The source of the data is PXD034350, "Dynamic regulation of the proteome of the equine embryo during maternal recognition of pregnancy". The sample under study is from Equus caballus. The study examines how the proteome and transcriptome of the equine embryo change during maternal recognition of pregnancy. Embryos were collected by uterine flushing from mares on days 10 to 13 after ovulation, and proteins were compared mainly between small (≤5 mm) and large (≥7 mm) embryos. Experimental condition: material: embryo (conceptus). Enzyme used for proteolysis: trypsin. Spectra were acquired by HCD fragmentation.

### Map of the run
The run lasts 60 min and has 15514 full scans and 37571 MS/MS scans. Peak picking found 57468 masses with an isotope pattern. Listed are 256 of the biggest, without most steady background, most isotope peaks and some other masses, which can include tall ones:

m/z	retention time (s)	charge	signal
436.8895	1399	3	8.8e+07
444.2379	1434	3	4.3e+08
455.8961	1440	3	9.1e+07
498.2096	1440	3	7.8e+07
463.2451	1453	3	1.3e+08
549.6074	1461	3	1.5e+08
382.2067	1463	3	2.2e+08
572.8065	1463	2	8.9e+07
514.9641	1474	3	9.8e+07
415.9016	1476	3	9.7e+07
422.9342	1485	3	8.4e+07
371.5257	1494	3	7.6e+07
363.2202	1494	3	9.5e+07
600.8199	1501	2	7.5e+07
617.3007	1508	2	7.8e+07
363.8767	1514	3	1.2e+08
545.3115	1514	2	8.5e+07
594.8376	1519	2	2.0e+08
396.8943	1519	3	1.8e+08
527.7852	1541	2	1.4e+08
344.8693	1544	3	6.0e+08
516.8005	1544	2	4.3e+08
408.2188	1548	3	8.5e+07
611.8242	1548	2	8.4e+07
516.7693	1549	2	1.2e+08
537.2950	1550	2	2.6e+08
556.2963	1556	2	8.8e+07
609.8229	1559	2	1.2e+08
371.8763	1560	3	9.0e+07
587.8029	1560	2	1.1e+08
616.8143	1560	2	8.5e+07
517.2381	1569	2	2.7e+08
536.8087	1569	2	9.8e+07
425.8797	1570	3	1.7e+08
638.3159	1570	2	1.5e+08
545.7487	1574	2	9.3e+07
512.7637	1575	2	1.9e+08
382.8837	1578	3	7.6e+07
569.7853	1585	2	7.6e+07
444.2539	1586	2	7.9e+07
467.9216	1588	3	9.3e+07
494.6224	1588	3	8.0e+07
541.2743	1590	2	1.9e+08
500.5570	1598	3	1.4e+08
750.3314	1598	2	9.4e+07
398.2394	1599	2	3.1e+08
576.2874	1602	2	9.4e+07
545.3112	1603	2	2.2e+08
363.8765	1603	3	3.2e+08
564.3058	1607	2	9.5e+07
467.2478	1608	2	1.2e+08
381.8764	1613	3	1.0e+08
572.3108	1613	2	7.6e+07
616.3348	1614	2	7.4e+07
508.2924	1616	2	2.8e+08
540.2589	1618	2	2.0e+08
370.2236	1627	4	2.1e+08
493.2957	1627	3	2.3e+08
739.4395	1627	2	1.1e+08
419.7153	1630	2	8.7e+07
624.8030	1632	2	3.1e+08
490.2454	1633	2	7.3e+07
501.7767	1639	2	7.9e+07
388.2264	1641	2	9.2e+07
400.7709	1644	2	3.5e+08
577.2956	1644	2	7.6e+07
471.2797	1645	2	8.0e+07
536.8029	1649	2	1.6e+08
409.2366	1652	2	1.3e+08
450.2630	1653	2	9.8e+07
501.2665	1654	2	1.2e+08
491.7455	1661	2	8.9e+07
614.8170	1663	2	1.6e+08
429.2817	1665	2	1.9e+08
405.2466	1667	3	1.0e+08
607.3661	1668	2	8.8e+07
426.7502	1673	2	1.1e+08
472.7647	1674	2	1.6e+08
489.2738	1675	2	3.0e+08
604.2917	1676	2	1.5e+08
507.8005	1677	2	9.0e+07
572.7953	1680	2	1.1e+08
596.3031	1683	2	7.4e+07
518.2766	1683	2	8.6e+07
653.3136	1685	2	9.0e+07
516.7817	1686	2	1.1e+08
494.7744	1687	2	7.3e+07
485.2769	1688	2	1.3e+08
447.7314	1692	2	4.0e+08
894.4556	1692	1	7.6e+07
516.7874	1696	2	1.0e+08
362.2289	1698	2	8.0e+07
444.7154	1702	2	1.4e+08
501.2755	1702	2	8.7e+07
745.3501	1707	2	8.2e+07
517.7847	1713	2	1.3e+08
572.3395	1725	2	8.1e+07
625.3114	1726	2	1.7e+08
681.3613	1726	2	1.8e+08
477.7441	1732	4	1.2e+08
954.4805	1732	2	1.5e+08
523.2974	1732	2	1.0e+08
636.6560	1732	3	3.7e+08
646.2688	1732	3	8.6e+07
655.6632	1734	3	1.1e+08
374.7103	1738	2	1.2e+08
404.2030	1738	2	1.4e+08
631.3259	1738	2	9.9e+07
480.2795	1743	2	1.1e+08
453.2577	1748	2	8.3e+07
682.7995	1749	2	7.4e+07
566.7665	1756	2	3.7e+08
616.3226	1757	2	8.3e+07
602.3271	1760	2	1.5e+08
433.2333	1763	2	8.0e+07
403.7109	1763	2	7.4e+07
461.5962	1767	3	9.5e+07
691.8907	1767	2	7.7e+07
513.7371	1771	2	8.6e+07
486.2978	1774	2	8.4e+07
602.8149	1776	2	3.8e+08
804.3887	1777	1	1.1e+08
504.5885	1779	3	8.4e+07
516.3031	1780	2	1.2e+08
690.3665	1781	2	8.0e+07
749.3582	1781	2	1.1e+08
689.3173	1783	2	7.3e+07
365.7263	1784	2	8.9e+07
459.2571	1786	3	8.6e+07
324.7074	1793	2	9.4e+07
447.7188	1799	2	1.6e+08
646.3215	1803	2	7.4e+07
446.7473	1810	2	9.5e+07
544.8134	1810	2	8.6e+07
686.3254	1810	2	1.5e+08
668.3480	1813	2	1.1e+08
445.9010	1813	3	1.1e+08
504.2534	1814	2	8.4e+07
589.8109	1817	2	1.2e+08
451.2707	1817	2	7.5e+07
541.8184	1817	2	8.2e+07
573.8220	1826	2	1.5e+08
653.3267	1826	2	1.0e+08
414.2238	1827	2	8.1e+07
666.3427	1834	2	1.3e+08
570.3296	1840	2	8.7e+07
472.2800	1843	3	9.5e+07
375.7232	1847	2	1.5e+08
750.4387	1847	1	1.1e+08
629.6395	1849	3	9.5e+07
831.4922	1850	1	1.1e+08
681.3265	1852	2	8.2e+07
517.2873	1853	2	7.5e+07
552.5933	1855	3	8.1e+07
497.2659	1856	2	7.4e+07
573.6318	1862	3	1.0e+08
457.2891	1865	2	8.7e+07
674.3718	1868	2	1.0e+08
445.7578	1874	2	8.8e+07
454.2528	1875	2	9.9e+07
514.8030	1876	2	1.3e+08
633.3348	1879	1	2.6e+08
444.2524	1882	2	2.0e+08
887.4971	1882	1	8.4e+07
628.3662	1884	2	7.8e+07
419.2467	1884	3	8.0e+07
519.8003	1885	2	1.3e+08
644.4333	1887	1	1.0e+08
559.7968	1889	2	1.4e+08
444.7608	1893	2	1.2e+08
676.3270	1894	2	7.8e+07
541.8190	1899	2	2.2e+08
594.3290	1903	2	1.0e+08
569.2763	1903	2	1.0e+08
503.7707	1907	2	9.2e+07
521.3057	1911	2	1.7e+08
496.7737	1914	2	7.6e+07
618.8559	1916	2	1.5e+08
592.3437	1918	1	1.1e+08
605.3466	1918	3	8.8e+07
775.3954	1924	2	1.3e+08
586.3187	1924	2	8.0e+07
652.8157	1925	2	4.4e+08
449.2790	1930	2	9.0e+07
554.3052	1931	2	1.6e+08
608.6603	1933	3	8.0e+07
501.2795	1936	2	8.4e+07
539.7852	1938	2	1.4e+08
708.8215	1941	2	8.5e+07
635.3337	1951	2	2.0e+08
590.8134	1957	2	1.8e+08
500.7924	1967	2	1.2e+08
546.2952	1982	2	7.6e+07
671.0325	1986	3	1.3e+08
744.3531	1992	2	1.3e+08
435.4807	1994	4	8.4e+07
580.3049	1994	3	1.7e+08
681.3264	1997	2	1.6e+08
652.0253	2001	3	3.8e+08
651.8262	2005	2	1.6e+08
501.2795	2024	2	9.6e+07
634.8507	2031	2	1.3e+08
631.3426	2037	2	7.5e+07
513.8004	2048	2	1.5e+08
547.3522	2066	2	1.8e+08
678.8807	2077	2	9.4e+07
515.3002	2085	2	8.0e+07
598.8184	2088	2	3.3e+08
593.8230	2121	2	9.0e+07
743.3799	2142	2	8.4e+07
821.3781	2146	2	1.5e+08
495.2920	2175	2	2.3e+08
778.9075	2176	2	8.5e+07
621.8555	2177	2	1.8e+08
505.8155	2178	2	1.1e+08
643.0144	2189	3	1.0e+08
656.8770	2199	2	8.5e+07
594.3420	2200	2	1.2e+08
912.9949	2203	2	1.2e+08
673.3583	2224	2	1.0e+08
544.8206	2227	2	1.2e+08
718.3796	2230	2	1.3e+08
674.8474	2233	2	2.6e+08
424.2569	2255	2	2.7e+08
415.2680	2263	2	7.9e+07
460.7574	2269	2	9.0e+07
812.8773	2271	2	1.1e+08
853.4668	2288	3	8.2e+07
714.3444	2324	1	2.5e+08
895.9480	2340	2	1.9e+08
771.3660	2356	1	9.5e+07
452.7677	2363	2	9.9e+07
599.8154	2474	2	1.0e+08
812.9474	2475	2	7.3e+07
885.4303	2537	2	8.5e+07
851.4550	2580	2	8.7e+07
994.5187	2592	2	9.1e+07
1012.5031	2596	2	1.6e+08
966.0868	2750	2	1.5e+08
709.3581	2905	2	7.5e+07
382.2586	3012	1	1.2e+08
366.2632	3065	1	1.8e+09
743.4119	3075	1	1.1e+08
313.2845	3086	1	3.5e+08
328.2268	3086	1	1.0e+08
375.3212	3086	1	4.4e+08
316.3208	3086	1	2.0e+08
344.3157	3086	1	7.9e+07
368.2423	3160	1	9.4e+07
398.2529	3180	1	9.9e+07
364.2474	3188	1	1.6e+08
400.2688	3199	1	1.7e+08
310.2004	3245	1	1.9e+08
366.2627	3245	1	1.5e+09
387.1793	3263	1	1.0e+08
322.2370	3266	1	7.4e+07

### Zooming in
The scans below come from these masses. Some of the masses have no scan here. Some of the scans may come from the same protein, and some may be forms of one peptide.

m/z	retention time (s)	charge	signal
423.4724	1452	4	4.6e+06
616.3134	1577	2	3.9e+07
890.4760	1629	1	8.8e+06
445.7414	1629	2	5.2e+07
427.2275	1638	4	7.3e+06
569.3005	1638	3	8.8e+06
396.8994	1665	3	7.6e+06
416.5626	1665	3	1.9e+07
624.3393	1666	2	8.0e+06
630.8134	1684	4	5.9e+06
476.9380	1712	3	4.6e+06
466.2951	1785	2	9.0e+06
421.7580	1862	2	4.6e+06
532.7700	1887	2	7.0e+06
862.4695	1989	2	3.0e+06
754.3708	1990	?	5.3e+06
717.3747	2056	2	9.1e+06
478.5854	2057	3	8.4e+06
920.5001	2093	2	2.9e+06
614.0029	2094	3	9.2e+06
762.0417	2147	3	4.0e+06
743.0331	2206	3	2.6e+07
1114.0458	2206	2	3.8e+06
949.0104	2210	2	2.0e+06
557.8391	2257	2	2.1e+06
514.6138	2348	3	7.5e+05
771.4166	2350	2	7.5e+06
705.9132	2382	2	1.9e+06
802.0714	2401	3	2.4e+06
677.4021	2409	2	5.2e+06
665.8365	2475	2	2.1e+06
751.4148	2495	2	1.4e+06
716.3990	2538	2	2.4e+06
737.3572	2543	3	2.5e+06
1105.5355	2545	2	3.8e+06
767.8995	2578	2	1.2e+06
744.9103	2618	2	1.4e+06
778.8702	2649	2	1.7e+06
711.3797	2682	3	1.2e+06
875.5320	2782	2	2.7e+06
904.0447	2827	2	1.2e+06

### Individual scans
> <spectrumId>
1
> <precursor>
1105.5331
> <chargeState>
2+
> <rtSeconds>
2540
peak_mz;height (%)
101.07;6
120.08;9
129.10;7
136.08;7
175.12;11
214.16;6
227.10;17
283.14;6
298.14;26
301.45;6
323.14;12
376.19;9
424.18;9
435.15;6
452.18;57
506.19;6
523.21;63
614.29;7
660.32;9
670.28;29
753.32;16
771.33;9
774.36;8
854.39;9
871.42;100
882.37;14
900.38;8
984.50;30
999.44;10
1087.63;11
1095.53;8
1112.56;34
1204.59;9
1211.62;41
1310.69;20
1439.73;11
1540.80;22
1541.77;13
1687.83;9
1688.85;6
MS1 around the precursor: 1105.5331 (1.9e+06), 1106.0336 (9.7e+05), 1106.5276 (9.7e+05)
Candidates:
#1 [-17.0265]-QNPEAFTEVVQLPNHFSNR (confidence 99%)
Protein: Stanniocalcin-1 (STC1, A0A9L0R8G6)
Identified fragments: y1 at 175.12; y3 at 376.19; y5 at 660.32; y6 at 774.36; y7 at 871.42; y8 at 984.50; y9 at 1112.56; y10 at 1211.62; y11 at 1310.69; y12 at 1439.73; y13 at 1540.80; b3 at 323.14; b4 at 452.18; b5 at 523.21; b6 at 670.28; b7 at 771.33; b8 at 900.38; b9 at 999.44; y7-NH3 at 854.39; y9-NH3 at 1095.53; b4-NH3 at 435.15; b5-NH3 at 506.19; b7-H2O at 753.32; b8-H2O at 882.37; a4 at 424.18; PE internal at 227.10; PEA internal at 298.14; imm(Q) at 101.07; imm(F) at 120.08

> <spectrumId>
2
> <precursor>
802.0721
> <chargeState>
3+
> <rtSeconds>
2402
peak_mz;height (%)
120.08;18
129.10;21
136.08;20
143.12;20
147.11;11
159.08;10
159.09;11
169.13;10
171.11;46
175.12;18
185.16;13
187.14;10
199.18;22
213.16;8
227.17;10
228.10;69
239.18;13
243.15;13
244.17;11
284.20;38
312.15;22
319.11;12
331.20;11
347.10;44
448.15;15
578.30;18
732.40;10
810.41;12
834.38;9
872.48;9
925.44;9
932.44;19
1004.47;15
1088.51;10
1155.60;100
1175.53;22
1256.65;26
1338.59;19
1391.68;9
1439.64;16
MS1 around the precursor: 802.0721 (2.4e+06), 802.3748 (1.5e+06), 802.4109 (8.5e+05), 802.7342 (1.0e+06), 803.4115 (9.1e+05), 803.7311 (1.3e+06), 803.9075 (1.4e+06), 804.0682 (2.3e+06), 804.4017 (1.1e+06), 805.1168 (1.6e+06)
Candidates:
#1 VALIGSPVDLTYSYDH[+57.0215]LGDSPK (confidence 45%)
#2 VALIGSPVDLTYSYDHLGD[+57.0215]SPK (confidence 25%)
Protein: NADH-ubiquinone oxidoreductase 75 kDa subunit, mitochondrial (NDUFS1, A0A9L0R454), if the peptide is right
Identified fragments (top candidate): y1 at 147.11; y2 at 244.17; y3 at 331.20; y7 at 810.41; y8 at 925.44; y9 at 1088.51; y10 at 1175.53; y11 at 1338.59; y12 at 1439.64; y14^2 at 834.38; y16^2 at 932.44; y18^2 at 1004.47; b2 at 171.11; b3 at 284.20; y1-H2O at 129.10; a2 at 143.12; PVD internal at 312.15; imm(Y) at 136.08

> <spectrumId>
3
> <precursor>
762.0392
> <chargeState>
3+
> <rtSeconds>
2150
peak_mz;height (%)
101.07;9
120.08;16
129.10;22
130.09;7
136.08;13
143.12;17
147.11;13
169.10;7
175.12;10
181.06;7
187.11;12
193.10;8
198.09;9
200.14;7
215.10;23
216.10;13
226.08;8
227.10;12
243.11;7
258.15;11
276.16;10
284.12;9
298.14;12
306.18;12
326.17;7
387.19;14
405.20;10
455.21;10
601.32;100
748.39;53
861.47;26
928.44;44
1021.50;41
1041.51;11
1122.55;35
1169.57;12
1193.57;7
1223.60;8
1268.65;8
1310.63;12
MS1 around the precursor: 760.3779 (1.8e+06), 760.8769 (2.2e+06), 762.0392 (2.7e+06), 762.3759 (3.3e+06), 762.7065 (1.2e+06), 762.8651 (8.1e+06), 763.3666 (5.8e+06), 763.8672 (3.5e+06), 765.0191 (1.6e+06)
Candidates:
#1 QNPEAFTEVVQLPNH[+57.0215]FSNR (confidence 35%)
Protein: Stanniocalcin-1 (STC1, A0A9L0R8G6), if the peptide is right
Identified fragments: y1 at 175.12; y7 at 928.44; y8 at 1041.51; y9 at 1169.57; y10 at 1268.65; y17^2 at 1021.50; b2 at 243.11; b2-NH3 at 226.08; a1 at 101.07; PEA internal at 298.14; imm(F) at 120.08

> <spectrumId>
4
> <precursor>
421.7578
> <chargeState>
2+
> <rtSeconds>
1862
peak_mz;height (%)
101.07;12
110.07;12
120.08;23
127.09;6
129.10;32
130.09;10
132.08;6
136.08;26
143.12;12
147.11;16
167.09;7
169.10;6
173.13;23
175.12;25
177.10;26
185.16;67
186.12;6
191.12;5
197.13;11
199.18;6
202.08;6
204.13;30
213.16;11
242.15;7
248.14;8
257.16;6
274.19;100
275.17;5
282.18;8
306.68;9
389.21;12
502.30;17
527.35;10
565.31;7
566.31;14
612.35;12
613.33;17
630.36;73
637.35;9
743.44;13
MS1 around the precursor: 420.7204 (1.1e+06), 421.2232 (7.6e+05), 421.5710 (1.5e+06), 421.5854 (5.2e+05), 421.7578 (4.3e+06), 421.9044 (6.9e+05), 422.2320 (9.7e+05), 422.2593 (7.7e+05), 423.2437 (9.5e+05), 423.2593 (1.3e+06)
Candidates:
#1 VIQLDVR (confidence 99%)
Protein: Apoptosis-inducing factor 1, mitochondrial (AIFM1, F6WXF6)
Identified fragments: y1 at 175.12; y2 at 274.19; y3 at 389.21; y4 at 502.30; y5 at 630.36; y6 at 743.44; b2 at 213.16; y2-NH3 at 257.16; y5-H2O at 612.35; y5-NH3 at 613.33; y5-H2O^2 at 306.68; a2 at 185.16; IQ internal at 242.15; imm(Q) at 101.07

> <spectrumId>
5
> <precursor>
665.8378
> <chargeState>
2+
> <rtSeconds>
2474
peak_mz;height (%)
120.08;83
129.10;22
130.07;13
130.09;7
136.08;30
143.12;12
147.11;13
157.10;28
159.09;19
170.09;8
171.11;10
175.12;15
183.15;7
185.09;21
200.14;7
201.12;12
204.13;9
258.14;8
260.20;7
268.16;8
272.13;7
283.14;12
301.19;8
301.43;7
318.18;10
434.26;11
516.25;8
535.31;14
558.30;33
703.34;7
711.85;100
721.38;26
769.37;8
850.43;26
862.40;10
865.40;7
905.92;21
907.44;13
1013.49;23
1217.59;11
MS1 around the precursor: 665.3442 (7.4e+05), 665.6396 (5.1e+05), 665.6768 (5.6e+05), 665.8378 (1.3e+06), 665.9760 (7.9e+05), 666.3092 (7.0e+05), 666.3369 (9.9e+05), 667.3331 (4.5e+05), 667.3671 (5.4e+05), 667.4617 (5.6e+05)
Candidates:
#1 LGFYEWTSSLK (confidence 99%)
Protein: Alpha-galactosidase (GLA, A0A9L0SJG7)
Identified fragments: y1 at 147.11; y2 at 260.20; y4 at 434.26; y5 at 535.31; y6 at 721.38; y7 at 850.43; y8 at 1013.49; y10 at 1217.59; b2 at 171.11; b3 at 318.18; y1-H2O at 129.10; y1-NH3 at 130.09; a2 at 143.12; SL internal at 201.12; imm(F) at 120.08; imm(Y) at 136.08; imm(W) at 159.09

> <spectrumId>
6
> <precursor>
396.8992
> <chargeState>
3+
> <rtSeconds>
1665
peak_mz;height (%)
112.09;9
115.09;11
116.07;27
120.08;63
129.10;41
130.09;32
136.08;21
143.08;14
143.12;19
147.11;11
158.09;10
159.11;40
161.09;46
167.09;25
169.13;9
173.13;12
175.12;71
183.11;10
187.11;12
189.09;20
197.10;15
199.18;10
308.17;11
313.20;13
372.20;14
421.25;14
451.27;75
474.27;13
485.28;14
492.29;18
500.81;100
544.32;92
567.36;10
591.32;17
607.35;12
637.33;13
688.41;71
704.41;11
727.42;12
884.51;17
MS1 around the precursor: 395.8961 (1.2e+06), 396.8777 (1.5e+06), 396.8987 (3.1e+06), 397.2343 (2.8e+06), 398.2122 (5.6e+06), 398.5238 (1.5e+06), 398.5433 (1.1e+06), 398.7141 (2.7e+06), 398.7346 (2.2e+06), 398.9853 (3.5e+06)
Candidates:
#1 TSVGRPVAFVR (confidence 99%)
Protein: SRA stem-loop-interacting RNA-binding protein, mitochondrial (SLIRP, A0A5F5PJ08)
Identified fragments: y1 at 175.12; y3 at 421.25; y4 at 492.29; y6 at 688.41; y8^2 at 451.27; y9^2 at 500.81; y10^2 at 544.32; b2 at 189.09; y1-NH3 at 158.09; y8-NH3 at 884.51; a2 at 161.09; SV-CO internal at 159.11; SV internal at 187.11; VGR internal at 313.20; imm(R-NH3) at 112.09; imm(F) at 120.08

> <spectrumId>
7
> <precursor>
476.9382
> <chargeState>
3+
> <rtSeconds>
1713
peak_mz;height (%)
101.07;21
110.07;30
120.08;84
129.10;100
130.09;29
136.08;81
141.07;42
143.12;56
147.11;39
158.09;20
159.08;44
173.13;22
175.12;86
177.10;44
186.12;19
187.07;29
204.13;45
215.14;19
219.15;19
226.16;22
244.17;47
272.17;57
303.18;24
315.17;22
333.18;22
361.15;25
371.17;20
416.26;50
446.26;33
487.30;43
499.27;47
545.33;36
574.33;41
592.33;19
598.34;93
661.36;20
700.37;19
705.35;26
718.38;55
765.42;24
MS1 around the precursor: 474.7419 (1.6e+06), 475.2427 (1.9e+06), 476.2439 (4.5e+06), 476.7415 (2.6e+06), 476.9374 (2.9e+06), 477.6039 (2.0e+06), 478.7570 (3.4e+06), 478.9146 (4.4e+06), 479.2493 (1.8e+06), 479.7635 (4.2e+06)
Candidates: unknown

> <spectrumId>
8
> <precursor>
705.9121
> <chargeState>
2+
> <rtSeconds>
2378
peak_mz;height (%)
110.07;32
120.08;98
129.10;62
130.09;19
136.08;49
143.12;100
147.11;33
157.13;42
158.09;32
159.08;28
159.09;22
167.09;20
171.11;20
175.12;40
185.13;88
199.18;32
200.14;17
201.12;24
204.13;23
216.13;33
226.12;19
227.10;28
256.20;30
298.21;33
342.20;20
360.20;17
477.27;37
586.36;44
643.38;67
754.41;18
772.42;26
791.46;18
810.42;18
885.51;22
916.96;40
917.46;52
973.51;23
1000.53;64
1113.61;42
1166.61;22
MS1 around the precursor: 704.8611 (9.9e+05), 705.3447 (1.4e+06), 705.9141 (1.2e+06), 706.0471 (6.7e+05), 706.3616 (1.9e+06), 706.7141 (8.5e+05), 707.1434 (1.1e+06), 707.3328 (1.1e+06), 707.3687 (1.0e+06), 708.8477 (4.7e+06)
Candidates:
#1 IAILDIE[+57.0215]PQTLK (confidence 70%)
Protein: 55 kDa erythrocyte membrane protein (MPP1, F6ZHK3), if the peptide is right
Identified fragments: y1 at 147.11; y5 at 586.36; y6 at 772.42; y7 at 885.51; y8 at 1000.53; y9 at 1113.61; b2 at 185.13; b3 at 298.21; y1-H2O at 129.10; y1-NH3 at 130.09; y6-H2O at 754.41; a2 at 157.13; ILD internal at 342.20

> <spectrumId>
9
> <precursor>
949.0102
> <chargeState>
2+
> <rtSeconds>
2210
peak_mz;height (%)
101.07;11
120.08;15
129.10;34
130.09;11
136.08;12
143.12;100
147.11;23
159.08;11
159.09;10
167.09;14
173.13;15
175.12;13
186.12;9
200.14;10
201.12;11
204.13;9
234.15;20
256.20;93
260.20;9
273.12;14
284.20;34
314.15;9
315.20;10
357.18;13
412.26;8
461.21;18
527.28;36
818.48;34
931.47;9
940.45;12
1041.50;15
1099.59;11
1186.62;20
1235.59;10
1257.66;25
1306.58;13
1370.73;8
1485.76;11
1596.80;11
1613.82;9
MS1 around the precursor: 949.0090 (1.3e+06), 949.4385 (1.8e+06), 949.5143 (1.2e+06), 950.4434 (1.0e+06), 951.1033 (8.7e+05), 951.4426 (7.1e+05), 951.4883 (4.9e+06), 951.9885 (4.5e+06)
Candidates:
#1 [+57.0215]-ILQDIASGSHPFSQVLK (confidence 70%)
Protein: NADH-ubiquinone oxidoreductase 75 kDa subunit, mitochondrial (NDUFS1, A0A9L0R454), if the peptide is right
Identified fragments: y1 at 147.11; y2 at 260.20; y7 at 818.48; y10 at 1099.59; y11 at 1186.62; y12 at 1257.66; y13 at 1370.73; y14 at 1485.76; y15 at 1613.82; b2 at 284.20; b3 at 412.26; b4 at 527.28; y1-H2O at 129.10; y1-NH3 at 130.09; y15-NH3 at 1596.80; a1 at 143.12; a2 at 256.20; AS internal at 159.08; LQD internal at 357.18; imm(Q) at 101.07; imm(F) at 120.08

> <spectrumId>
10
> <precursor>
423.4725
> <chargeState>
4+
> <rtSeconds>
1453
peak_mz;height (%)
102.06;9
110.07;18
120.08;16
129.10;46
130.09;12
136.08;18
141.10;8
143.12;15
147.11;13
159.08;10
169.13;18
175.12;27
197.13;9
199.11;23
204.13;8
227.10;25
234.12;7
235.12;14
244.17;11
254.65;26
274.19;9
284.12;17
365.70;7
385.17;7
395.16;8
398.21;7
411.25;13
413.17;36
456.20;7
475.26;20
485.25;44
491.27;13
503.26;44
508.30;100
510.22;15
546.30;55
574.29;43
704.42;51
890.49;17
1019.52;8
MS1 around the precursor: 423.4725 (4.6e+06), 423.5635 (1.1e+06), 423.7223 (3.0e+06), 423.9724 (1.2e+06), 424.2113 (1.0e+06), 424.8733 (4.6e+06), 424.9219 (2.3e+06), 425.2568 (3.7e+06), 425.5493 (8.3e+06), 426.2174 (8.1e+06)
Candidates:
#1 RATSSAPEGEPVPHVR as its M+1 isotope (confidence 99%)
Protein: Apoptosis-inducing factor 1, mitochondrial (AIFM1, F6WXF6)
Identified fragments: y1 at 175.12; y2 at 274.19; y3 at 411.25; y4 at 508.30; y4^2 at 254.65; y6 at 704.42; y8 at 890.49; y9 at 1019.52; b5 at 503.26; b6 at 574.29; y4-NH3 at 491.27; b4-H2O at 398.21; b5-H2O at 485.25; a5 at 475.26; a6 at 546.30; SA internal at 159.08; PV-CO internal at 169.13; PV internal at 197.13; PE-CO internal at 199.11; PE internal at 227.10; PH internal at 235.12; PEG internal at 284.12; SAPE internal at 385.17; PEGE internal at 413.17; PEGEP internal at 510.22; imm(E) at 102.06; imm(H) at 110.07

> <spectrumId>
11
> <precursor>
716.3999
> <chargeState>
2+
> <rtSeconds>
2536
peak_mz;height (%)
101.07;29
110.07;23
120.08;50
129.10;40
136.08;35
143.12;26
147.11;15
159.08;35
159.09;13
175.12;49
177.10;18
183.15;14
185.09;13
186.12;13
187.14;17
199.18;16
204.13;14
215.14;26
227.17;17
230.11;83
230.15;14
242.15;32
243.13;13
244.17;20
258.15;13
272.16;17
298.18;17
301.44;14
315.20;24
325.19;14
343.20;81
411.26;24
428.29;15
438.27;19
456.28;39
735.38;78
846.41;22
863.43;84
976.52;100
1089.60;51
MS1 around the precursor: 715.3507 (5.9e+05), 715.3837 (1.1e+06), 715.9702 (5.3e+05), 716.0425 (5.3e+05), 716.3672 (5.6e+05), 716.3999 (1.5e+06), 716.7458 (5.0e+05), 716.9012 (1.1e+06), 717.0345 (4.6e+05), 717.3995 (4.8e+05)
Candidates:
#1 TGALLLQGFIQDR (confidence 99%)
Protein: Apoptosis regulator BAX (BAX, F6YGW2)
Identified fragments: y1 at 175.12; y6 at 735.38; y7 at 863.43; y8 at 976.52; y9 at 1089.60; b2 at 159.08; b3 at 230.11; b4 at 343.20; b5 at 456.28; y7-NH3 at 846.41; b4-H2O at 325.19; b5-H2O at 438.27; a4 at 315.20; a5 at 428.29; LL-CO internal at 199.18; LL internal at 227.17; LQ internal at 242.15; imm(Q) at 101.07; imm(F) at 120.08

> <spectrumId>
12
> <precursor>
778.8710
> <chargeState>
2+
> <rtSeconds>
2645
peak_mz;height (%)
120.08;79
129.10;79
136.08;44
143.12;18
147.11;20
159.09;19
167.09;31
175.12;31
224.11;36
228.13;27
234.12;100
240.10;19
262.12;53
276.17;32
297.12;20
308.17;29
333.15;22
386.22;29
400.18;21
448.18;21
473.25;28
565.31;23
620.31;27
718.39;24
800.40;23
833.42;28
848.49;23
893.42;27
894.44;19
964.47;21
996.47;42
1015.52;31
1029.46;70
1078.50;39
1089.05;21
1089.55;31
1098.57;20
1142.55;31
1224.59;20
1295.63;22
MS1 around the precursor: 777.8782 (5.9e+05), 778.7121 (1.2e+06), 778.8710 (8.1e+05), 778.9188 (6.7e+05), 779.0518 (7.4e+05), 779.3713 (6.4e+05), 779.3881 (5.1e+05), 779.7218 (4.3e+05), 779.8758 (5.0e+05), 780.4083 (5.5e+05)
Candidates:
#1 NFADIYDAWQSVK (confidence 99%)
Protein: Alpha-galactosidase (GLA, A0A9L0SJG7)
Identified fragments: y1 at 147.11; y6 at 718.39; y7 at 833.42; y8 at 996.47; y10 at 1224.59; y11 at 1295.63; b2 at 262.12; b3 at 333.15; b4 at 448.18; y1-H2O at 129.10; a2 at 234.12; imm(F) at 120.08; imm(Y) at 136.08; imm(W) at 159.09

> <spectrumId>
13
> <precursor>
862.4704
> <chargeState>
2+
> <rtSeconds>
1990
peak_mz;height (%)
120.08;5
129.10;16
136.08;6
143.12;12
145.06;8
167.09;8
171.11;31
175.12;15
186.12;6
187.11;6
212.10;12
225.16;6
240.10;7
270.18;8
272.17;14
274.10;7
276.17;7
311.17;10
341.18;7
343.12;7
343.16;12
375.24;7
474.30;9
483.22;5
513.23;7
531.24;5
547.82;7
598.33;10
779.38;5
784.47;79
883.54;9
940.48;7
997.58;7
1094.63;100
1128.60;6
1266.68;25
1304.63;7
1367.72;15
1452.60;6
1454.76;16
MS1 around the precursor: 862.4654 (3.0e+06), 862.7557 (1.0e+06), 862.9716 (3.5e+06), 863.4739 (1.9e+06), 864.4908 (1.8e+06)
Candidates:
#1 VAVSTD[+57.0215]PNVPNVVVTR (confidence 90%)
Protein: Rho GDP-dissociation inhibitor 1 (ARHGDIA, F6W039)
Identified fragments: y1 at 175.12; y2 at 276.17; y3 at 375.24; y4 at 474.30; y7 at 784.47; y8 at 883.54; y9 at 997.58; y10 at 1094.63; y10^2 at 547.82; y11 at 1266.68; y12 at 1367.72; y13 at 1454.76; b2 at 171.11; b3 at 270.18; a2 at 143.12; VS internal at 187.11; PN internal at 212.10; TD[+57.0215] internal at 274.10; PNV internal at 311.17; D[+57.0215]PNV internal at 483.22

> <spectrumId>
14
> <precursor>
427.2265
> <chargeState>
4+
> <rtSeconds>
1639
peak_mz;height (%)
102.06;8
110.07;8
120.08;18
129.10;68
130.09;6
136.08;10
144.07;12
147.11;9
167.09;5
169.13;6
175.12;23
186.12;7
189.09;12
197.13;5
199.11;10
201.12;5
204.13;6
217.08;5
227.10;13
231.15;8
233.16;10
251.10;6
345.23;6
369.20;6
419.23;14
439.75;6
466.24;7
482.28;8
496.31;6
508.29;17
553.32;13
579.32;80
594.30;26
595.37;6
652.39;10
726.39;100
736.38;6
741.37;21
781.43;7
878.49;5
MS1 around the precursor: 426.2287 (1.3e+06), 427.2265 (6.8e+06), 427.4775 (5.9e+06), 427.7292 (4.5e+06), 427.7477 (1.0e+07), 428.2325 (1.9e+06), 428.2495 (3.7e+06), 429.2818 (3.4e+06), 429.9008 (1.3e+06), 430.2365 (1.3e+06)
Candidates:
#1 DTGKTPVEPEVAIH[+57.0215]R (confidence 90%)
Protein: Small ribosomal subunit protein uS10 (RPS20, F6RX11)
Identified fragments: y1 at 175.12; y2 at 369.20; y3 at 482.28; y4 at 553.32; y5 at 652.39; y6 at 781.43; y7 at 878.49; y7^2 at 439.75; b2 at 217.08; a2 at 189.09; imm(E) at 102.06; imm(H) at 110.07

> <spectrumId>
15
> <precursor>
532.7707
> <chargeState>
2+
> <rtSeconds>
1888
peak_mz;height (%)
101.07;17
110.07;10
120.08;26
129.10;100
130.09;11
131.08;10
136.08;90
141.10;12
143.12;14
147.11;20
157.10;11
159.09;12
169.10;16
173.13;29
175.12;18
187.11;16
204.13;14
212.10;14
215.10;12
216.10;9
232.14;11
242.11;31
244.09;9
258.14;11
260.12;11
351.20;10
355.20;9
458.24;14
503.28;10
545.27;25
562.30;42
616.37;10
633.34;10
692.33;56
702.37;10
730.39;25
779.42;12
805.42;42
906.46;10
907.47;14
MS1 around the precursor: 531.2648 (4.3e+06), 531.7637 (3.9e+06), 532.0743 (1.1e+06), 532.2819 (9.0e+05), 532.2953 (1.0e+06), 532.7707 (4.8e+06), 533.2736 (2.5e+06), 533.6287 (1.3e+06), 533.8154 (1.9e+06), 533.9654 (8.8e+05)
Candidates:
#1 [+57.0215]-TTIFSPEGR (confidence 85%)
Protein: Proteasome subunit alpha type (PSMA4, F6Z688)
Identified fragments: y1 at 175.12; y2 at 232.14; y4 at 458.24; y5 at 545.27; y6 at 692.33; y7 at 805.42; y8 at 906.46; b2 at 260.12; b2-H2O at 242.11; b3-H2O at 355.20; a1 at 131.08; imm(F) at 120.08

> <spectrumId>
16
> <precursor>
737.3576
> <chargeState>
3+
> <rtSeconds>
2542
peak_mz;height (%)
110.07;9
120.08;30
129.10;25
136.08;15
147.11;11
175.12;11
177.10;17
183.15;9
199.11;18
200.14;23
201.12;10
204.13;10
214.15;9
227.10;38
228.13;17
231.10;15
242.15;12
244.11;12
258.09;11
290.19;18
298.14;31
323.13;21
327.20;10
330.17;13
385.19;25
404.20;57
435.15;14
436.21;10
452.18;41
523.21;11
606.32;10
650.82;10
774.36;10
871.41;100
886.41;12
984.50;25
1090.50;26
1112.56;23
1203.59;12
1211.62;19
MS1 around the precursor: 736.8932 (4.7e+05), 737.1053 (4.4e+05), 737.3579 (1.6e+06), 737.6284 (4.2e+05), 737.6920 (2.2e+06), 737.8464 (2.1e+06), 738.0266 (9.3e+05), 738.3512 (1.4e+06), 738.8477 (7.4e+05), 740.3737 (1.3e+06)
The same neutral mass as scan 1, at another charge and at about the same time. Recurring here: scan 1's b4, b5, y1, y6, y7, y8, y9 and y10.
Candidates:
#1 [-17.0265]-QNPEAFTEVVQLPNHFSNR (confidence 99%)
Protein: Stanniocalcin-1 (STC1, A0A9L0R8G6)
Identified fragments: y1 at 175.12; y6 at 774.36; y7 at 871.41; y7^2 at 436.21; y8 at 984.50; y9 at 1112.56; y10 at 1211.62; y10^2 at 606.32; b3 at 323.13; b4 at 452.18; b5 at 523.21; b4-NH3 at 435.15; PE-CO internal at 199.11; VQ-CO internal at 200.14; QL-CO internal at 214.15; PE internal at 227.10; VQ internal at 228.13; TE internal at 231.10; QL internal at 242.15; PEA internal at 298.14; VVQ internal at 327.20; TEV internal at 330.17; imm(H) at 110.07; imm(F) at 120.08

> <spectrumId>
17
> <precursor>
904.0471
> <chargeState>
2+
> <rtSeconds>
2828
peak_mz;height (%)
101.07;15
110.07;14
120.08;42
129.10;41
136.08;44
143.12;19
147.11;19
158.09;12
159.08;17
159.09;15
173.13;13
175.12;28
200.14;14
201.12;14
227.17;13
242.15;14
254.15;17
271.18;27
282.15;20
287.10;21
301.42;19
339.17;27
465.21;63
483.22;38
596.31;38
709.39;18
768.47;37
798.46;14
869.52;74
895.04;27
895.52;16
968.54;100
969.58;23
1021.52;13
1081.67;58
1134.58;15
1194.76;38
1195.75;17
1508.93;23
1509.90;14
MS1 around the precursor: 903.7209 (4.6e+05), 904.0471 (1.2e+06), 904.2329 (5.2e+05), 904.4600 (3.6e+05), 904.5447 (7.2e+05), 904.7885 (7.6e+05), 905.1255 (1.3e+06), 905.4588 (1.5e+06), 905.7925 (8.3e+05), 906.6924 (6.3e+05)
Candidates: no confident match

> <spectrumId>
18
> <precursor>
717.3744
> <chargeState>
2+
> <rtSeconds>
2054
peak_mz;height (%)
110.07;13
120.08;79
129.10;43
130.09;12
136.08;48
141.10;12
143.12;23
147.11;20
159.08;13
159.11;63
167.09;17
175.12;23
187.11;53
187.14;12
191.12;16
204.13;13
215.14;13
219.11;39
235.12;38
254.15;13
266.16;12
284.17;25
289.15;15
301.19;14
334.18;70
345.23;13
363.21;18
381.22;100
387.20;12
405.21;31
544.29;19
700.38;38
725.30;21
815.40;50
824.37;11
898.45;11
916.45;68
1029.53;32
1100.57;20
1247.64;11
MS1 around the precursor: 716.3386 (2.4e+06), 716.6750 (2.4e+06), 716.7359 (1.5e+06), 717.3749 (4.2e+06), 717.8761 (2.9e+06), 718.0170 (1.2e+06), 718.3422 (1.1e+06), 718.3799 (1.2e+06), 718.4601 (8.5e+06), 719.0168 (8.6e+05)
Candidates:
#1 SVFALTN[+0.9840]GVYPHK (confidence 99%)
Protein: 60S ribosomal protein L6 (A0A9L0TLM5)
Identified fragments: y1 at 147.11; y2 at 284.17; y3 at 381.22; y4 at 544.29; y6 at 700.38; y7 at 815.40; y8 at 916.45; y9 at 1029.53; y10 at 1100.57; y11 at 1247.64; b2 at 187.11; b3 at 334.18; b4 at 405.21; y1-H2O at 129.10; y1-NH3 at 130.09; y2-H2O at 266.16; y3-H2O at 363.21; y8-H2O at 898.45; b4-H2O at 387.20; a2 at 159.11; LT-CO internal at 187.14; FA-CO internal at 191.12; LT internal at 215.14; FA internal at 219.11; PH internal at 235.12; imm(H) at 110.07; imm(F) at 120.08; imm(Y) at 136.08

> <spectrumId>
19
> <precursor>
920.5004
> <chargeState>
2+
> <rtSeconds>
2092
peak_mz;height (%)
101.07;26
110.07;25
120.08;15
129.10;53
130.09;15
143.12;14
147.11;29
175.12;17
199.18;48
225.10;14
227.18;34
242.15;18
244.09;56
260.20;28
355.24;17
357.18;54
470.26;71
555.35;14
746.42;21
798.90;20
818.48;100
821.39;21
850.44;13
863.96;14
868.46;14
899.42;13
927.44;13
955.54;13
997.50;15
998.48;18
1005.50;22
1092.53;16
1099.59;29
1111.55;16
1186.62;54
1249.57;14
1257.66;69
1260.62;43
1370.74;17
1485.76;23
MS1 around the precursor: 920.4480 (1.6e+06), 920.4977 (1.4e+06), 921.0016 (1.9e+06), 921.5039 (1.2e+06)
Candidates:
#1 ILQDIASGSHPFSQVLK (confidence 99%)
Protein: NADH-ubiquinone oxidoreductase 75 kDa subunit, mitochondrial (NDUFS1, A0A9L0R454)
Identified fragments: y1 at 147.11; y2 at 260.20; y7 at 818.48; y8 at 955.54; y10 at 1099.59; y11 at 1186.62; y12 at 1257.66; y13 at 1370.74; y14 at 1485.76; y16^2 at 863.96; b2 at 227.18; b3 at 355.24; b4 at 470.26; y1-H2O at 129.10; y1-NH3 at 130.09; y15-NH3^2 at 798.90; b10-NH3 at 1005.50; a2 at 199.18; SH internal at 225.10; LQ internal at 242.15; QD internal at 244.09; LQD internal at 357.18; imm(Q) at 101.07; imm(H) at 110.07; imm(F) at 120.08

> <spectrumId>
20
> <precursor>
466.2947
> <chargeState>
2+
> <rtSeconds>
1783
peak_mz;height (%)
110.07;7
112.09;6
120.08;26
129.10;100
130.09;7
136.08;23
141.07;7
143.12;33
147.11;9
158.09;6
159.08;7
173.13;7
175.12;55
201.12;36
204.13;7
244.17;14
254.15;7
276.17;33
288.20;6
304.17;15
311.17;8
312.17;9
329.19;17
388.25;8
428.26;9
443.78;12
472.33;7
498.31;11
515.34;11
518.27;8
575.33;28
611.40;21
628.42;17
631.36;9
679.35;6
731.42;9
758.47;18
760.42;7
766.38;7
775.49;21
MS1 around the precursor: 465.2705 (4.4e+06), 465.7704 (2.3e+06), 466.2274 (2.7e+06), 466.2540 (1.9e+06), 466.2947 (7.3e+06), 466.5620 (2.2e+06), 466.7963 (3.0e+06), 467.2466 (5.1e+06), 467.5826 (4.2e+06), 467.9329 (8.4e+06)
Candidates:
#1 [+57.0215]-VFLAIRR (confidence 85%)
Protein: Stanniocalcin-1 (STC1, A0A9L0R8G6)
Identified fragments: y1 at 175.12; y4 at 515.34; y5 at 628.42; y6 at 775.49; y6^2 at 388.25; b2 at 304.17; y1-NH3 at 158.09; y4-NH3 at 498.31; y5-NH3 at 611.40; y6-NH3 at 758.47; a1 at 129.10; a2 at 276.17; imm(R-NH3) at 112.09; imm(F) at 120.08

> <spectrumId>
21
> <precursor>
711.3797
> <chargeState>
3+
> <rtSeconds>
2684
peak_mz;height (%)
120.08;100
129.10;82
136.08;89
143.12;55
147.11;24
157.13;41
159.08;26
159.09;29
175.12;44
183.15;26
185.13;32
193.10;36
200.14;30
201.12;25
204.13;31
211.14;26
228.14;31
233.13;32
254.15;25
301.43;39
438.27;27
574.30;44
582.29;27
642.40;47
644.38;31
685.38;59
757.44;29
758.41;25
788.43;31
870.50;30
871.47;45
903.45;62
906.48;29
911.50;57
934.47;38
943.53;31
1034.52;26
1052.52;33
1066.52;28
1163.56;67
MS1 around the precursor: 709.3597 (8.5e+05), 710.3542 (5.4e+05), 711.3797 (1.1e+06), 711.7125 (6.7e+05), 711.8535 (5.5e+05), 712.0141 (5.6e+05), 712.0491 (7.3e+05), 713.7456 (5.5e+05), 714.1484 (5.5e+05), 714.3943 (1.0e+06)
Candidates:
#1 ALSEIAGITLPYDTLD[+57.0215]QVR (confidence 40%)
Protein: NADH-ubiquinone oxidoreductase 75 kDa subunit, mitochondrial (NDUFS1, A0A9L0R454), if the peptide is right
Identified fragments: y1 at 175.12; y4 at 574.30; y6 at 788.43; y7 at 903.45; y8 at 1066.52; y9 at 1163.56; y9^2 at 582.29; b2 at 185.13; b3-H2O at 254.15; a2 at 157.13; imm(Y) at 136.08

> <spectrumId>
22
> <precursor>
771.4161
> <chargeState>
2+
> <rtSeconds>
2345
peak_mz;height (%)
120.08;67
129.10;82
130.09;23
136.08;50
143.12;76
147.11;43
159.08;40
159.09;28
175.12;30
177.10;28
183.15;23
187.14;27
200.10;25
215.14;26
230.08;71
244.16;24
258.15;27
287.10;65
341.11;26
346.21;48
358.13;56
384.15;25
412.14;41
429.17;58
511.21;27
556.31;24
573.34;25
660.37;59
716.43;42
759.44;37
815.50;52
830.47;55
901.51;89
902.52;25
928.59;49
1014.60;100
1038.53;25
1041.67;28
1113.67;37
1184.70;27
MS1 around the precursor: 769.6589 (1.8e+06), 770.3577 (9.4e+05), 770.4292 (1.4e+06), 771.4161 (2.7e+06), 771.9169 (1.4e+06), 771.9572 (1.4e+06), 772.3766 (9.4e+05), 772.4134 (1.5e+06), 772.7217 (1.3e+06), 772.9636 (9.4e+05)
Candidates:
#1 NDGAAVLAAVSNIAQK (confidence 99%)
Protein: NADH-ubiquinone oxidoreductase 75 kDa subunit, mitochondrial (NDUFS1, A0A9L0R454)
Identified fragments: y1 at 147.11; y3 at 346.21; y5 at 573.34; y6 at 660.37; y7 at 759.44; y8 at 830.47; y9 at 901.51; y10 at 1014.60; y11 at 1113.67; y12 at 1184.70; b2 at 230.08; b3 at 287.10; b4 at 358.13; b5 at 429.17; y1-H2O at 129.10; y1-NH3 at 130.09; y2-NH3 at 258.15; y5-NH3 at 556.31; b4-NH3 at 341.11; b6-NH3 at 511.21; AQ internal at 200.10
Likely co-fragmented peptide: ITSEALLVTQQLVK (2+), giving b2 at 215.14; y6 at 716.43; y7 at 815.50; y8 at 928.59; y9 at 1041.67

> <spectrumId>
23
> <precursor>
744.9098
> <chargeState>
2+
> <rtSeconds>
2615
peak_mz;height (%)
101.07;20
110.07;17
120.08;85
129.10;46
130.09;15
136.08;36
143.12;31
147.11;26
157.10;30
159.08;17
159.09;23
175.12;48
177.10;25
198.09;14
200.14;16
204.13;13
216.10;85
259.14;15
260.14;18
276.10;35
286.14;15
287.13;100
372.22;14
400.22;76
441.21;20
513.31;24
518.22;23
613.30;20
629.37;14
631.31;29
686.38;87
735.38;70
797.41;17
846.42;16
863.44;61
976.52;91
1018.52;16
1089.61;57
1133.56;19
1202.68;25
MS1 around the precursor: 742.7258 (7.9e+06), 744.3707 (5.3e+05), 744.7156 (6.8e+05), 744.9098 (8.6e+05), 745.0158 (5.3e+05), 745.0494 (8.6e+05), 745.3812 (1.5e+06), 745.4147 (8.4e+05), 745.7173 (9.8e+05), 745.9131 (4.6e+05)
Compared with scan 11, this peptide measures about 57.02 Da heavier. The peaks in common include that scan's y1, y6, y7, y8 and y9. Moved by the same mass: scan 11's b2 to 216.10, b3 to 287.13, b4 to 400.22, b5 to 513.31.
Candidates:
#1 [+57.0215]-TGALLLQGFIQDR (confidence 90%)
Protein: Apoptosis regulator BAX (BAX, F6YGW2)
Identified fragments: y1 at 175.12; y6 at 735.38; y7 at 863.44; y8 at 976.52; y9 at 1089.61; y10 at 1202.68; b1 at 159.08; b2 at 216.10; b3 at 287.13; b4 at 400.22; b5 at 513.31; y7-NH3 at 846.42; b2-H2O at 198.09; a3 at 259.14; a4 at 372.22; imm(Q) at 101.07; imm(F) at 120.08

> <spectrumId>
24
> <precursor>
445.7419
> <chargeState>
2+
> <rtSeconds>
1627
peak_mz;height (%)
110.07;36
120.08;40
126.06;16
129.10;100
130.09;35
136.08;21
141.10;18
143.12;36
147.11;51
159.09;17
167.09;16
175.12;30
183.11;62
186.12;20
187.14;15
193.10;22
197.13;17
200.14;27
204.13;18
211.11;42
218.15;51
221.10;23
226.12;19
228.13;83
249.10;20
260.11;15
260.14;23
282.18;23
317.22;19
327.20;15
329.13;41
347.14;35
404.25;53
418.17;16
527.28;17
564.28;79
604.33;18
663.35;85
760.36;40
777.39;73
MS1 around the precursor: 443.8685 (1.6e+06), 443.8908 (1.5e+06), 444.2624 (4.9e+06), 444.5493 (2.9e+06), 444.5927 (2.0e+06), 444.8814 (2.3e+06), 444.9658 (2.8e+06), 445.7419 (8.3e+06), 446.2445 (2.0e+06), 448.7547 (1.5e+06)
Candidates:
#1 LNVC[+57.0215]SVAK (confidence 99%)
Protein: Stanniocalcin-1 (STC1, A0A9L0R8G6)
Identified fragments: y1 at 147.11; y2 at 218.15; y3 at 317.22; y4 at 404.25; y5 at 564.28; y6 at 663.35; y7 at 777.39; b2 at 228.13; b3 at 327.20; y1-H2O at 129.10; y1-NH3 at 130.09; y7-NH3 at 760.36; b2-NH3 at 211.11; a2 at 200.14; VC[+57.0215] internal at 260.11; VC[+57.0215]S-H2O internal at 329.13; VC[+57.0215]S internal at 347.14

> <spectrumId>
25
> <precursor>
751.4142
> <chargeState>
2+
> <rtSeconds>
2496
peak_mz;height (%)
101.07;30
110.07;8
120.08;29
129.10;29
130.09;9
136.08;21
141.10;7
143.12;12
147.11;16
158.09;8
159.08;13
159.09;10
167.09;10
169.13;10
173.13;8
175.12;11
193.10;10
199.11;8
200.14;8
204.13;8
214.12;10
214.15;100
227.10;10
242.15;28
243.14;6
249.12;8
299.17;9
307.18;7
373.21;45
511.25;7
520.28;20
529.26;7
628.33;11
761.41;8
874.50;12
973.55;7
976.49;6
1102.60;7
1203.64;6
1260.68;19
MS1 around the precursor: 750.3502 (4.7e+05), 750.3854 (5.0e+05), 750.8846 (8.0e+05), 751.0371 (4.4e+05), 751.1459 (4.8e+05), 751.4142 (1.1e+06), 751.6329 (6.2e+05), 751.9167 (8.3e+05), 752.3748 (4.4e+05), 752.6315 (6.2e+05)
Candidates:
#1 [+57.0215]-ALGTEVIQLFPEK (confidence 70%)
Protein: Apoptosis-inducing factor 1, mitochondrial (AIFM1, F6WXF6), if the peptide is right
Identified fragments: y1 at 147.11; y3 at 373.21; y4 at 520.28; y6 at 761.41; y7 at 874.50; y11 at 1260.68; b2 at 242.15; b3 at 299.17; b5 at 529.26; b6 at 628.33; y1-H2O at 129.10; y1-NH3 at 130.09; b5-H2O at 511.25; a1 at 101.07; a2 at 214.15; GT internal at 159.08; PE-CO internal at 199.11; PE internal at 227.10; imm(F) at 120.08

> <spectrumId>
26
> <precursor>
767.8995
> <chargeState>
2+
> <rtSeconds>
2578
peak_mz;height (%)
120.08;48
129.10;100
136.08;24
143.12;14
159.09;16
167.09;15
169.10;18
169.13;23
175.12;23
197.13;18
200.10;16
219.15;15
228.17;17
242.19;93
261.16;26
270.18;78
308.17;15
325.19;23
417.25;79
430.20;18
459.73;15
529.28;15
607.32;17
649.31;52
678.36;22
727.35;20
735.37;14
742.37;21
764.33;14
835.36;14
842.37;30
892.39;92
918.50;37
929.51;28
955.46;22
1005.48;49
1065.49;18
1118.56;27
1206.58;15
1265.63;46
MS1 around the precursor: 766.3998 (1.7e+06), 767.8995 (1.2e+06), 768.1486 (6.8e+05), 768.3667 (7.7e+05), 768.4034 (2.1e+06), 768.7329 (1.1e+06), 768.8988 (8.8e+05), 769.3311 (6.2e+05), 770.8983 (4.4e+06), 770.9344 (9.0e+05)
Candidates:
#1 [+57.0215]-VLFLLGADGGC[+57.0215]VTR (confidence 30%)
Protein: NADH-ubiquinone oxidoreductase 75 kDa subunit, mitochondrial (NDUFS1, A0A9L0R454), if the peptide is right
Identified fragments: y1 at 175.12; y6 at 649.31; y7 at 764.33; y9 at 892.39; y10 at 1005.48; y11 at 1118.56; y12 at 1265.63; b2 at 270.18; b3 at 417.25; a1 at 129.10; a2 at 242.19; LF internal at 261.16; imm(F) at 120.08

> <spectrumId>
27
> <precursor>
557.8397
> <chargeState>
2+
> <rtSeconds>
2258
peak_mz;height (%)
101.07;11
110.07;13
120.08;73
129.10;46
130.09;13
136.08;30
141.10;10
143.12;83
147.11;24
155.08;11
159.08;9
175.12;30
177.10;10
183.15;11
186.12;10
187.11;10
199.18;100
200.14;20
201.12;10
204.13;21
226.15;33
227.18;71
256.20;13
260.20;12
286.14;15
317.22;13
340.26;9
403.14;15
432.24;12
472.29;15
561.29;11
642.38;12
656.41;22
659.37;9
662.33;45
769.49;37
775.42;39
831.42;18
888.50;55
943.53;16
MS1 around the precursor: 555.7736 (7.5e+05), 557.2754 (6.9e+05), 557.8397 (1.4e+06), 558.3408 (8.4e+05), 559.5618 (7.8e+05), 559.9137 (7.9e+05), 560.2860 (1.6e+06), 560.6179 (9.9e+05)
Candidates:
#1 ILLITED[+57.0215]LK (confidence 60%)
Protein: Peptidyl-prolyl cis-trans isomerase D (PPID, F7DFM9), if the peptide is right
Identified fragments: y1 at 147.11; y2 at 260.20; y3 at 432.24; y4 at 561.29; y5 at 662.33; y6 at 775.42; y7 at 888.50; b2 at 227.18; b3 at 340.26; y1-H2O at 129.10; y1-NH3 at 130.09; a2 at 199.18; TED[+57.0215] internal at 403.14

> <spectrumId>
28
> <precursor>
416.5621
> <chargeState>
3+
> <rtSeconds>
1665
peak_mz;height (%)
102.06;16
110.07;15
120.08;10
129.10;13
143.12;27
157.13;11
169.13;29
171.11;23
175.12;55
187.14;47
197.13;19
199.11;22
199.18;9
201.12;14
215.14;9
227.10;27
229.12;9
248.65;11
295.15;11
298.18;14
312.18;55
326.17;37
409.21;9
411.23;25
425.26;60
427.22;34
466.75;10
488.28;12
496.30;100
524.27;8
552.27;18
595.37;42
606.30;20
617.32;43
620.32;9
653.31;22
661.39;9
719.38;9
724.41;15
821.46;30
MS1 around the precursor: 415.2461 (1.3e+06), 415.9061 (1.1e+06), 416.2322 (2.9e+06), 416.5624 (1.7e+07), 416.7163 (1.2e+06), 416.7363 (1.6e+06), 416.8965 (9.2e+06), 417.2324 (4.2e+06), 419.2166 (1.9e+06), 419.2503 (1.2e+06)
Candidates:
#1 TPVEPEVAIHR (confidence 99%)
Protein: Small ribosomal subunit protein uS10 (RPS20, F6RX11)
Identified fragments: y1 at 175.12; y2 at 312.18; y3 at 425.26; y4 at 496.30; y4^2 at 248.65; y5 at 595.37; y6 at 724.41; y7 at 821.46; y7^2 at 411.23; b2 at 199.11; b3 at 298.18; b4 at 427.22; b5 at 524.27; b6 at 653.31; y2-NH3 at 295.15; y8-H2O^2 at 466.75; b4-H2O at 409.21; a2 at 171.11; PV-CO internal at 169.13; PV internal at 197.13; VE-CO internal at 201.12; EP internal at 227.10; VE internal at 229.12; PVE internal at 326.17; PVEPE internal at 552.27; imm(E) at 102.06; imm(H) at 110.07

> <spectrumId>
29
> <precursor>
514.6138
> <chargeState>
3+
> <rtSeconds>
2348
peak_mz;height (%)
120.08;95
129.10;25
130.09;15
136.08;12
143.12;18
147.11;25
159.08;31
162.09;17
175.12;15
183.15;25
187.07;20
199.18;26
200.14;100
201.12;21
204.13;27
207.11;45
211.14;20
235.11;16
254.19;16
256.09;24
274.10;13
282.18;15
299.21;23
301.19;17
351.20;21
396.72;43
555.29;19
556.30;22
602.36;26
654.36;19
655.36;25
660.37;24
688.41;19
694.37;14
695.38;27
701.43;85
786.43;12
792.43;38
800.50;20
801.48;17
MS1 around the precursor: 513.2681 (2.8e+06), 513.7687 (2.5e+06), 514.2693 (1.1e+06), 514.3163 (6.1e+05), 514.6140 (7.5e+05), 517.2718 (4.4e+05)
Candidates:
#1 NDGAAVLAAVSNIAQK (confidence 60%)
Protein: NADH-ubiquinone oxidoreductase 75 kDa subunit, mitochondrial (NDUFS1, A0A9L0R454), if the peptide is right
Identified fragments: y1 at 147.11; y6 at 660.37; y1-H2O at 129.10; y1-NH3 at 130.09

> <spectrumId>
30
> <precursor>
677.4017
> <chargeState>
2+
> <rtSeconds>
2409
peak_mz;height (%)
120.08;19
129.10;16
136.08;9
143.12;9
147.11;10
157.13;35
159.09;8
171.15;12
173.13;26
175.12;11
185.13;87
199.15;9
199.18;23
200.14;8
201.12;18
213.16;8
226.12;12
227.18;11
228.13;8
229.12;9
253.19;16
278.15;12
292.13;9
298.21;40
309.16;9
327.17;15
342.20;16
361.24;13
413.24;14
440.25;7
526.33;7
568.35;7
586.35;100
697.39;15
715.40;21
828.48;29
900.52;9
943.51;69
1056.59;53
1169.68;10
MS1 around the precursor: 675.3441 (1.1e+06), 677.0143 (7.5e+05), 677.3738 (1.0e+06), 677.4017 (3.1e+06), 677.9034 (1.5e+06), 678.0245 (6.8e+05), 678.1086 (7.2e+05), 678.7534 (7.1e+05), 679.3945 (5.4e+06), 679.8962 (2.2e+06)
Candidates:
#1 IAILDIEPQTLK (confidence 99%)
Protein: 55 kDa erythrocyte membrane protein (MPP1, F6ZHK3)
Identified fragments: y1 at 147.11; y3 at 361.24; y5 at 586.35; y6 at 715.40; y7 at 828.48; y8 at 943.51; y9 at 1056.59; y10 at 1169.68; b2 at 185.13; b3 at 298.21; b5 at 526.33; y1-H2O at 129.10; y5-H2O at 568.35; y6-H2O at 697.39; a2 at 157.13; IL-CO internal at 199.18; LD-CO internal at 201.12; PQ internal at 226.12; IL internal at 227.18; LD internal at 229.12; PQT-H2O internal at 309.16; PQT internal at 327.17; ILD internal at 342.20; AILD internal at 413.24; PQTL internal at 440.25

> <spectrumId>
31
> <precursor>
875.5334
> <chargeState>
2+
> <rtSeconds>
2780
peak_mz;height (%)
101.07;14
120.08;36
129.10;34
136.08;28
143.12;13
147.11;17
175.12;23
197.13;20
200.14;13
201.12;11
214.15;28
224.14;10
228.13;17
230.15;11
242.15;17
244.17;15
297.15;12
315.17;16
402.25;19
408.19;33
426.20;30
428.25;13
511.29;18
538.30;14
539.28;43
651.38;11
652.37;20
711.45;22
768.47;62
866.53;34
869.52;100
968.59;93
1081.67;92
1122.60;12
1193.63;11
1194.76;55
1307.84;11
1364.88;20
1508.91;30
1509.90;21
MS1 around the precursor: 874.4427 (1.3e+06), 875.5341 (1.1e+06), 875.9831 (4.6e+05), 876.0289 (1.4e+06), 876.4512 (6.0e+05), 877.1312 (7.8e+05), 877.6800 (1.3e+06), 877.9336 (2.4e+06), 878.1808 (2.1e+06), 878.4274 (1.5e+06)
Candidates:
#1 QLGSGLLLVTGPLVLNR (confidence 99%)
Protein: 60S ribosomal protein L6 (A0A9L0TLM5)
Identified fragments: y1 at 175.12; y3 at 402.25; y6 at 711.45; y7 at 768.47; y8 at 869.52; y9 at 968.59; y10 at 1081.67; y11 at 1194.76; y12 at 1307.84; y15 at 1508.91; b2 at 242.15; b2-H2O at 224.14; b5-NH3 at 426.20; b6-H2O at 538.30; b6-NH3 at 539.28; b7-H2O at 651.38; b7-NH3 at 652.37; a1 at 101.07; a2 at 214.15; parent-H2O^2 at 866.53; LN-CO internal at 200.14; VT internal at 201.12; LN internal at 228.13; LGSG internal at 315.17

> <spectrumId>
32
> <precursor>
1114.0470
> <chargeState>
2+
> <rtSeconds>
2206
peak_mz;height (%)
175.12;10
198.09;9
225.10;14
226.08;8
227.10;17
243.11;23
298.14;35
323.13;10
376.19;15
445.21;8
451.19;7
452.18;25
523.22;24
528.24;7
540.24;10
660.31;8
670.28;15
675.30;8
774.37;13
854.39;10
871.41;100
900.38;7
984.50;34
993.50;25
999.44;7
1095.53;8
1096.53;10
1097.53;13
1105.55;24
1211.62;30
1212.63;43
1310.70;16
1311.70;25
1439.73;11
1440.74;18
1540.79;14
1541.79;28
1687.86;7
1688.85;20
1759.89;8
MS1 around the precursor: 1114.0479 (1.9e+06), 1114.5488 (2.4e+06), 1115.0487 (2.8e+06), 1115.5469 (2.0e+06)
Against scan 1, the neutral mass is about 17.03 Da heavier. Shared peaks include scan 1's y5, y6, y7, y8, y10, y11, y12 and y13. Moved by the same mass: scan 1's b5 to 540.24.
Candidates:
#1 QNPEAFTEVVQLPNHFSNR (confidence 99%)
Protein: Stanniocalcin-1 (STC1, A0A9L0R8G6)
Identified fragments: y1 at 175.12; y3 at 376.19; y5 at 660.31; y6 at 774.37; y7 at 871.41; y8 at 984.50; y10 at 1211.62; y11 at 1310.70; y12 at 1439.73; y13 at 1540.79; y14 at 1687.86; b2 at 243.11; b5 at 540.24; y7-NH3 at 854.39; y9-NH3 at 1095.53; b2-H2O at 225.10; b2-NH3 at 226.08; b3-NH3 at 323.13; b4-H2O at 451.19; b4-NH3 at 452.18; b5-NH3 at 523.22; b6-NH3 at 670.28; b8-NH3 at 900.38; b9-NH3 at 999.44; b10-H2O at 1097.53; parent-NH3^2 at 1105.55; PE internal at 227.10; PEA internal at 298.14; PEAF internal at 445.21; PEAFTE internal at 675.30; y9-NH3 isotope at 1096.53; y10 isotope at 1212.63; y11 isotope at 1311.70; y12 isotope at 1440.74

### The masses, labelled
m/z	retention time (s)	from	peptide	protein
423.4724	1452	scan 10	RATSSAPEGEPVPHVR as its M+1 isotope	AIFM1
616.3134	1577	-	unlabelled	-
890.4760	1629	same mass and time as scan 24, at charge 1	LNVC[+57.0215]SVAK	STC1
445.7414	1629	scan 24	LNVC[+57.0215]SVAK	STC1
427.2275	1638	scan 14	DTGKTPVEPEVAIH[+57.0215]R	RPS20
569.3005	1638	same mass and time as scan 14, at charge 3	DTGKTPVEPEVAIH[+57.0215]R	RPS20
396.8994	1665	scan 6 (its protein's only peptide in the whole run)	TSVGRPVAFVR	SLIRP (rests on one peptide)
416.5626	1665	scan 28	TPVEPEVAIHR	RPS20
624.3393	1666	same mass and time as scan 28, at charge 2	TPVEPEVAIHR	RPS20
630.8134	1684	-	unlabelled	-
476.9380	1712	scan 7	unlabelled	-
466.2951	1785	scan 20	[+57.0215]-VFLAIRR	STC1
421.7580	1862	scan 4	VIQLDVR	AIFM1
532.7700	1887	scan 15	[+57.0215]-TTIFSPEGR	PSMA4
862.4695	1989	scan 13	VAVSTD[+57.0215]PNVPNVVVTR	ARHGDIA
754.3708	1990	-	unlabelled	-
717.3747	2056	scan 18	SVFALTN[+0.9840]GVYPHK	60S ribosomal protein L6 (A0A9L0TLM5)
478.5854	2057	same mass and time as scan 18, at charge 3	SVFALTN[+0.9840]GVYPHK	60S ribosomal protein L6 (A0A9L0TLM5)
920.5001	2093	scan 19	ILQDIASGSHPFSQVLK	NDUFS1
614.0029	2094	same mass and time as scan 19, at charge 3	ILQDIASGSHPFSQVLK	NDUFS1
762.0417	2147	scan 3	QNPEAFTEVVQLPNH[+57.0215]FSNR (only a guess)	STC1, if the peptide is right
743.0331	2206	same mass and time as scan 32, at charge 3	QNPEAFTEVVQLPNHFSNR	STC1
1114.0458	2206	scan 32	QNPEAFTEVVQLPNHFSNR	STC1
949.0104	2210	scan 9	[+57.0215]-ILQDIASGSHPFSQVLK (uncertain)	NDUFS1, if the peptide is right
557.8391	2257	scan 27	ILLITED[+57.0215]LK (uncertain)	PPID, if the peptide is right
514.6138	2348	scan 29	NDGAAVLAAVSNIAQK (uncertain)	NDUFS1, if the peptide is right
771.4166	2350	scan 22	NDGAAVLAAVSNIAQK	NDUFS1
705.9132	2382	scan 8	IAILDIE[+57.0215]PQTLK (uncertain)	MPP1, if the peptide is right
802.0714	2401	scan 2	VALIGSPVDLTYSYDH[+57.0215]LGDSPK (only a guess)	NDUFS1, if the peptide is right
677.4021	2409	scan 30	IAILDIEPQTLK	MPP1
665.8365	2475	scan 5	LGFYEWTSSLK	GLA
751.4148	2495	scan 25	[+57.0215]-ALGTEVIQLFPEK (uncertain)	AIFM1, if the peptide is right
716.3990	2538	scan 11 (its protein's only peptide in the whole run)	TGALLLQGFIQDR	BAX (rests on one peptide)
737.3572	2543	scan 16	[-17.0265]-QNPEAFTEVVQLPNHFSNR	STC1
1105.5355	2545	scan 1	[-17.0265]-QNPEAFTEVVQLPNHFSNR	STC1
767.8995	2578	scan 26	[+57.0215]-VLFLLGADGGC[+57.0215]VTR (only a guess)	NDUFS1, if the peptide is right
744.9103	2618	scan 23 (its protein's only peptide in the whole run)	[+57.0215]-TGALLLQGFIQDR	BAX (rests on one peptide)
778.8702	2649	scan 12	NFADIYDAWQSVK	GLA
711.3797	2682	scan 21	ALSEIAGITLPYDTLD[+57.0215]QVR (only a guess)	NDUFS1, if the peptide is right
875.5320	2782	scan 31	QLGSGLLLVTGPLVLNR	60S ribosomal protein L6 (A0A9L0TLM5)
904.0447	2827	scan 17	unlabelled	-

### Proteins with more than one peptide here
- Scans 1, 16, 20, 24 and 32: 3 peptides of Stanniocalcin-1 (STC1, A0A9L0R8G6). These scans cover residues 251-257 and 276-302 of its 408 residues. Scan 3 may belong here too.
- Scans 4 and 10: 2 peptides of Apoptosis-inducing factor 1, mitochondrial (AIFM1, F6WXF6). These scans cover residues 112-127 and 233-239 of its 625 residues. Scan 25 may belong here too.
- Scans 5 and 12: 2 peptides of Alpha-galactosidase (GLA, A0A9L0SJG7). These scans cover residues 287-299 and 453-463 of its 480 residues.
- Scans 14 and 28: 2 peptides of Small ribosomal subunit protein uS10 (RPS20, F6RX11). These scans cover residues 37-51 of its 151 residues.
- Scans 18 and 31: 2 peptides of 60S ribosomal protein L6 (A0A9L0TLM5). These scans cover residues 198-214 and 304-316 of its 319 residues.
- Scans 19 and 22: 2 peptides of NADH-ubiquinone oxidoreductase 75 kDa subunit, mitochondrial (NDUFS1, A0A9L0R454). These scans cover residues 539-555 and 572-587 of its 815 residues. Scans 2, 9, 21, 26 and 29 may belong here too.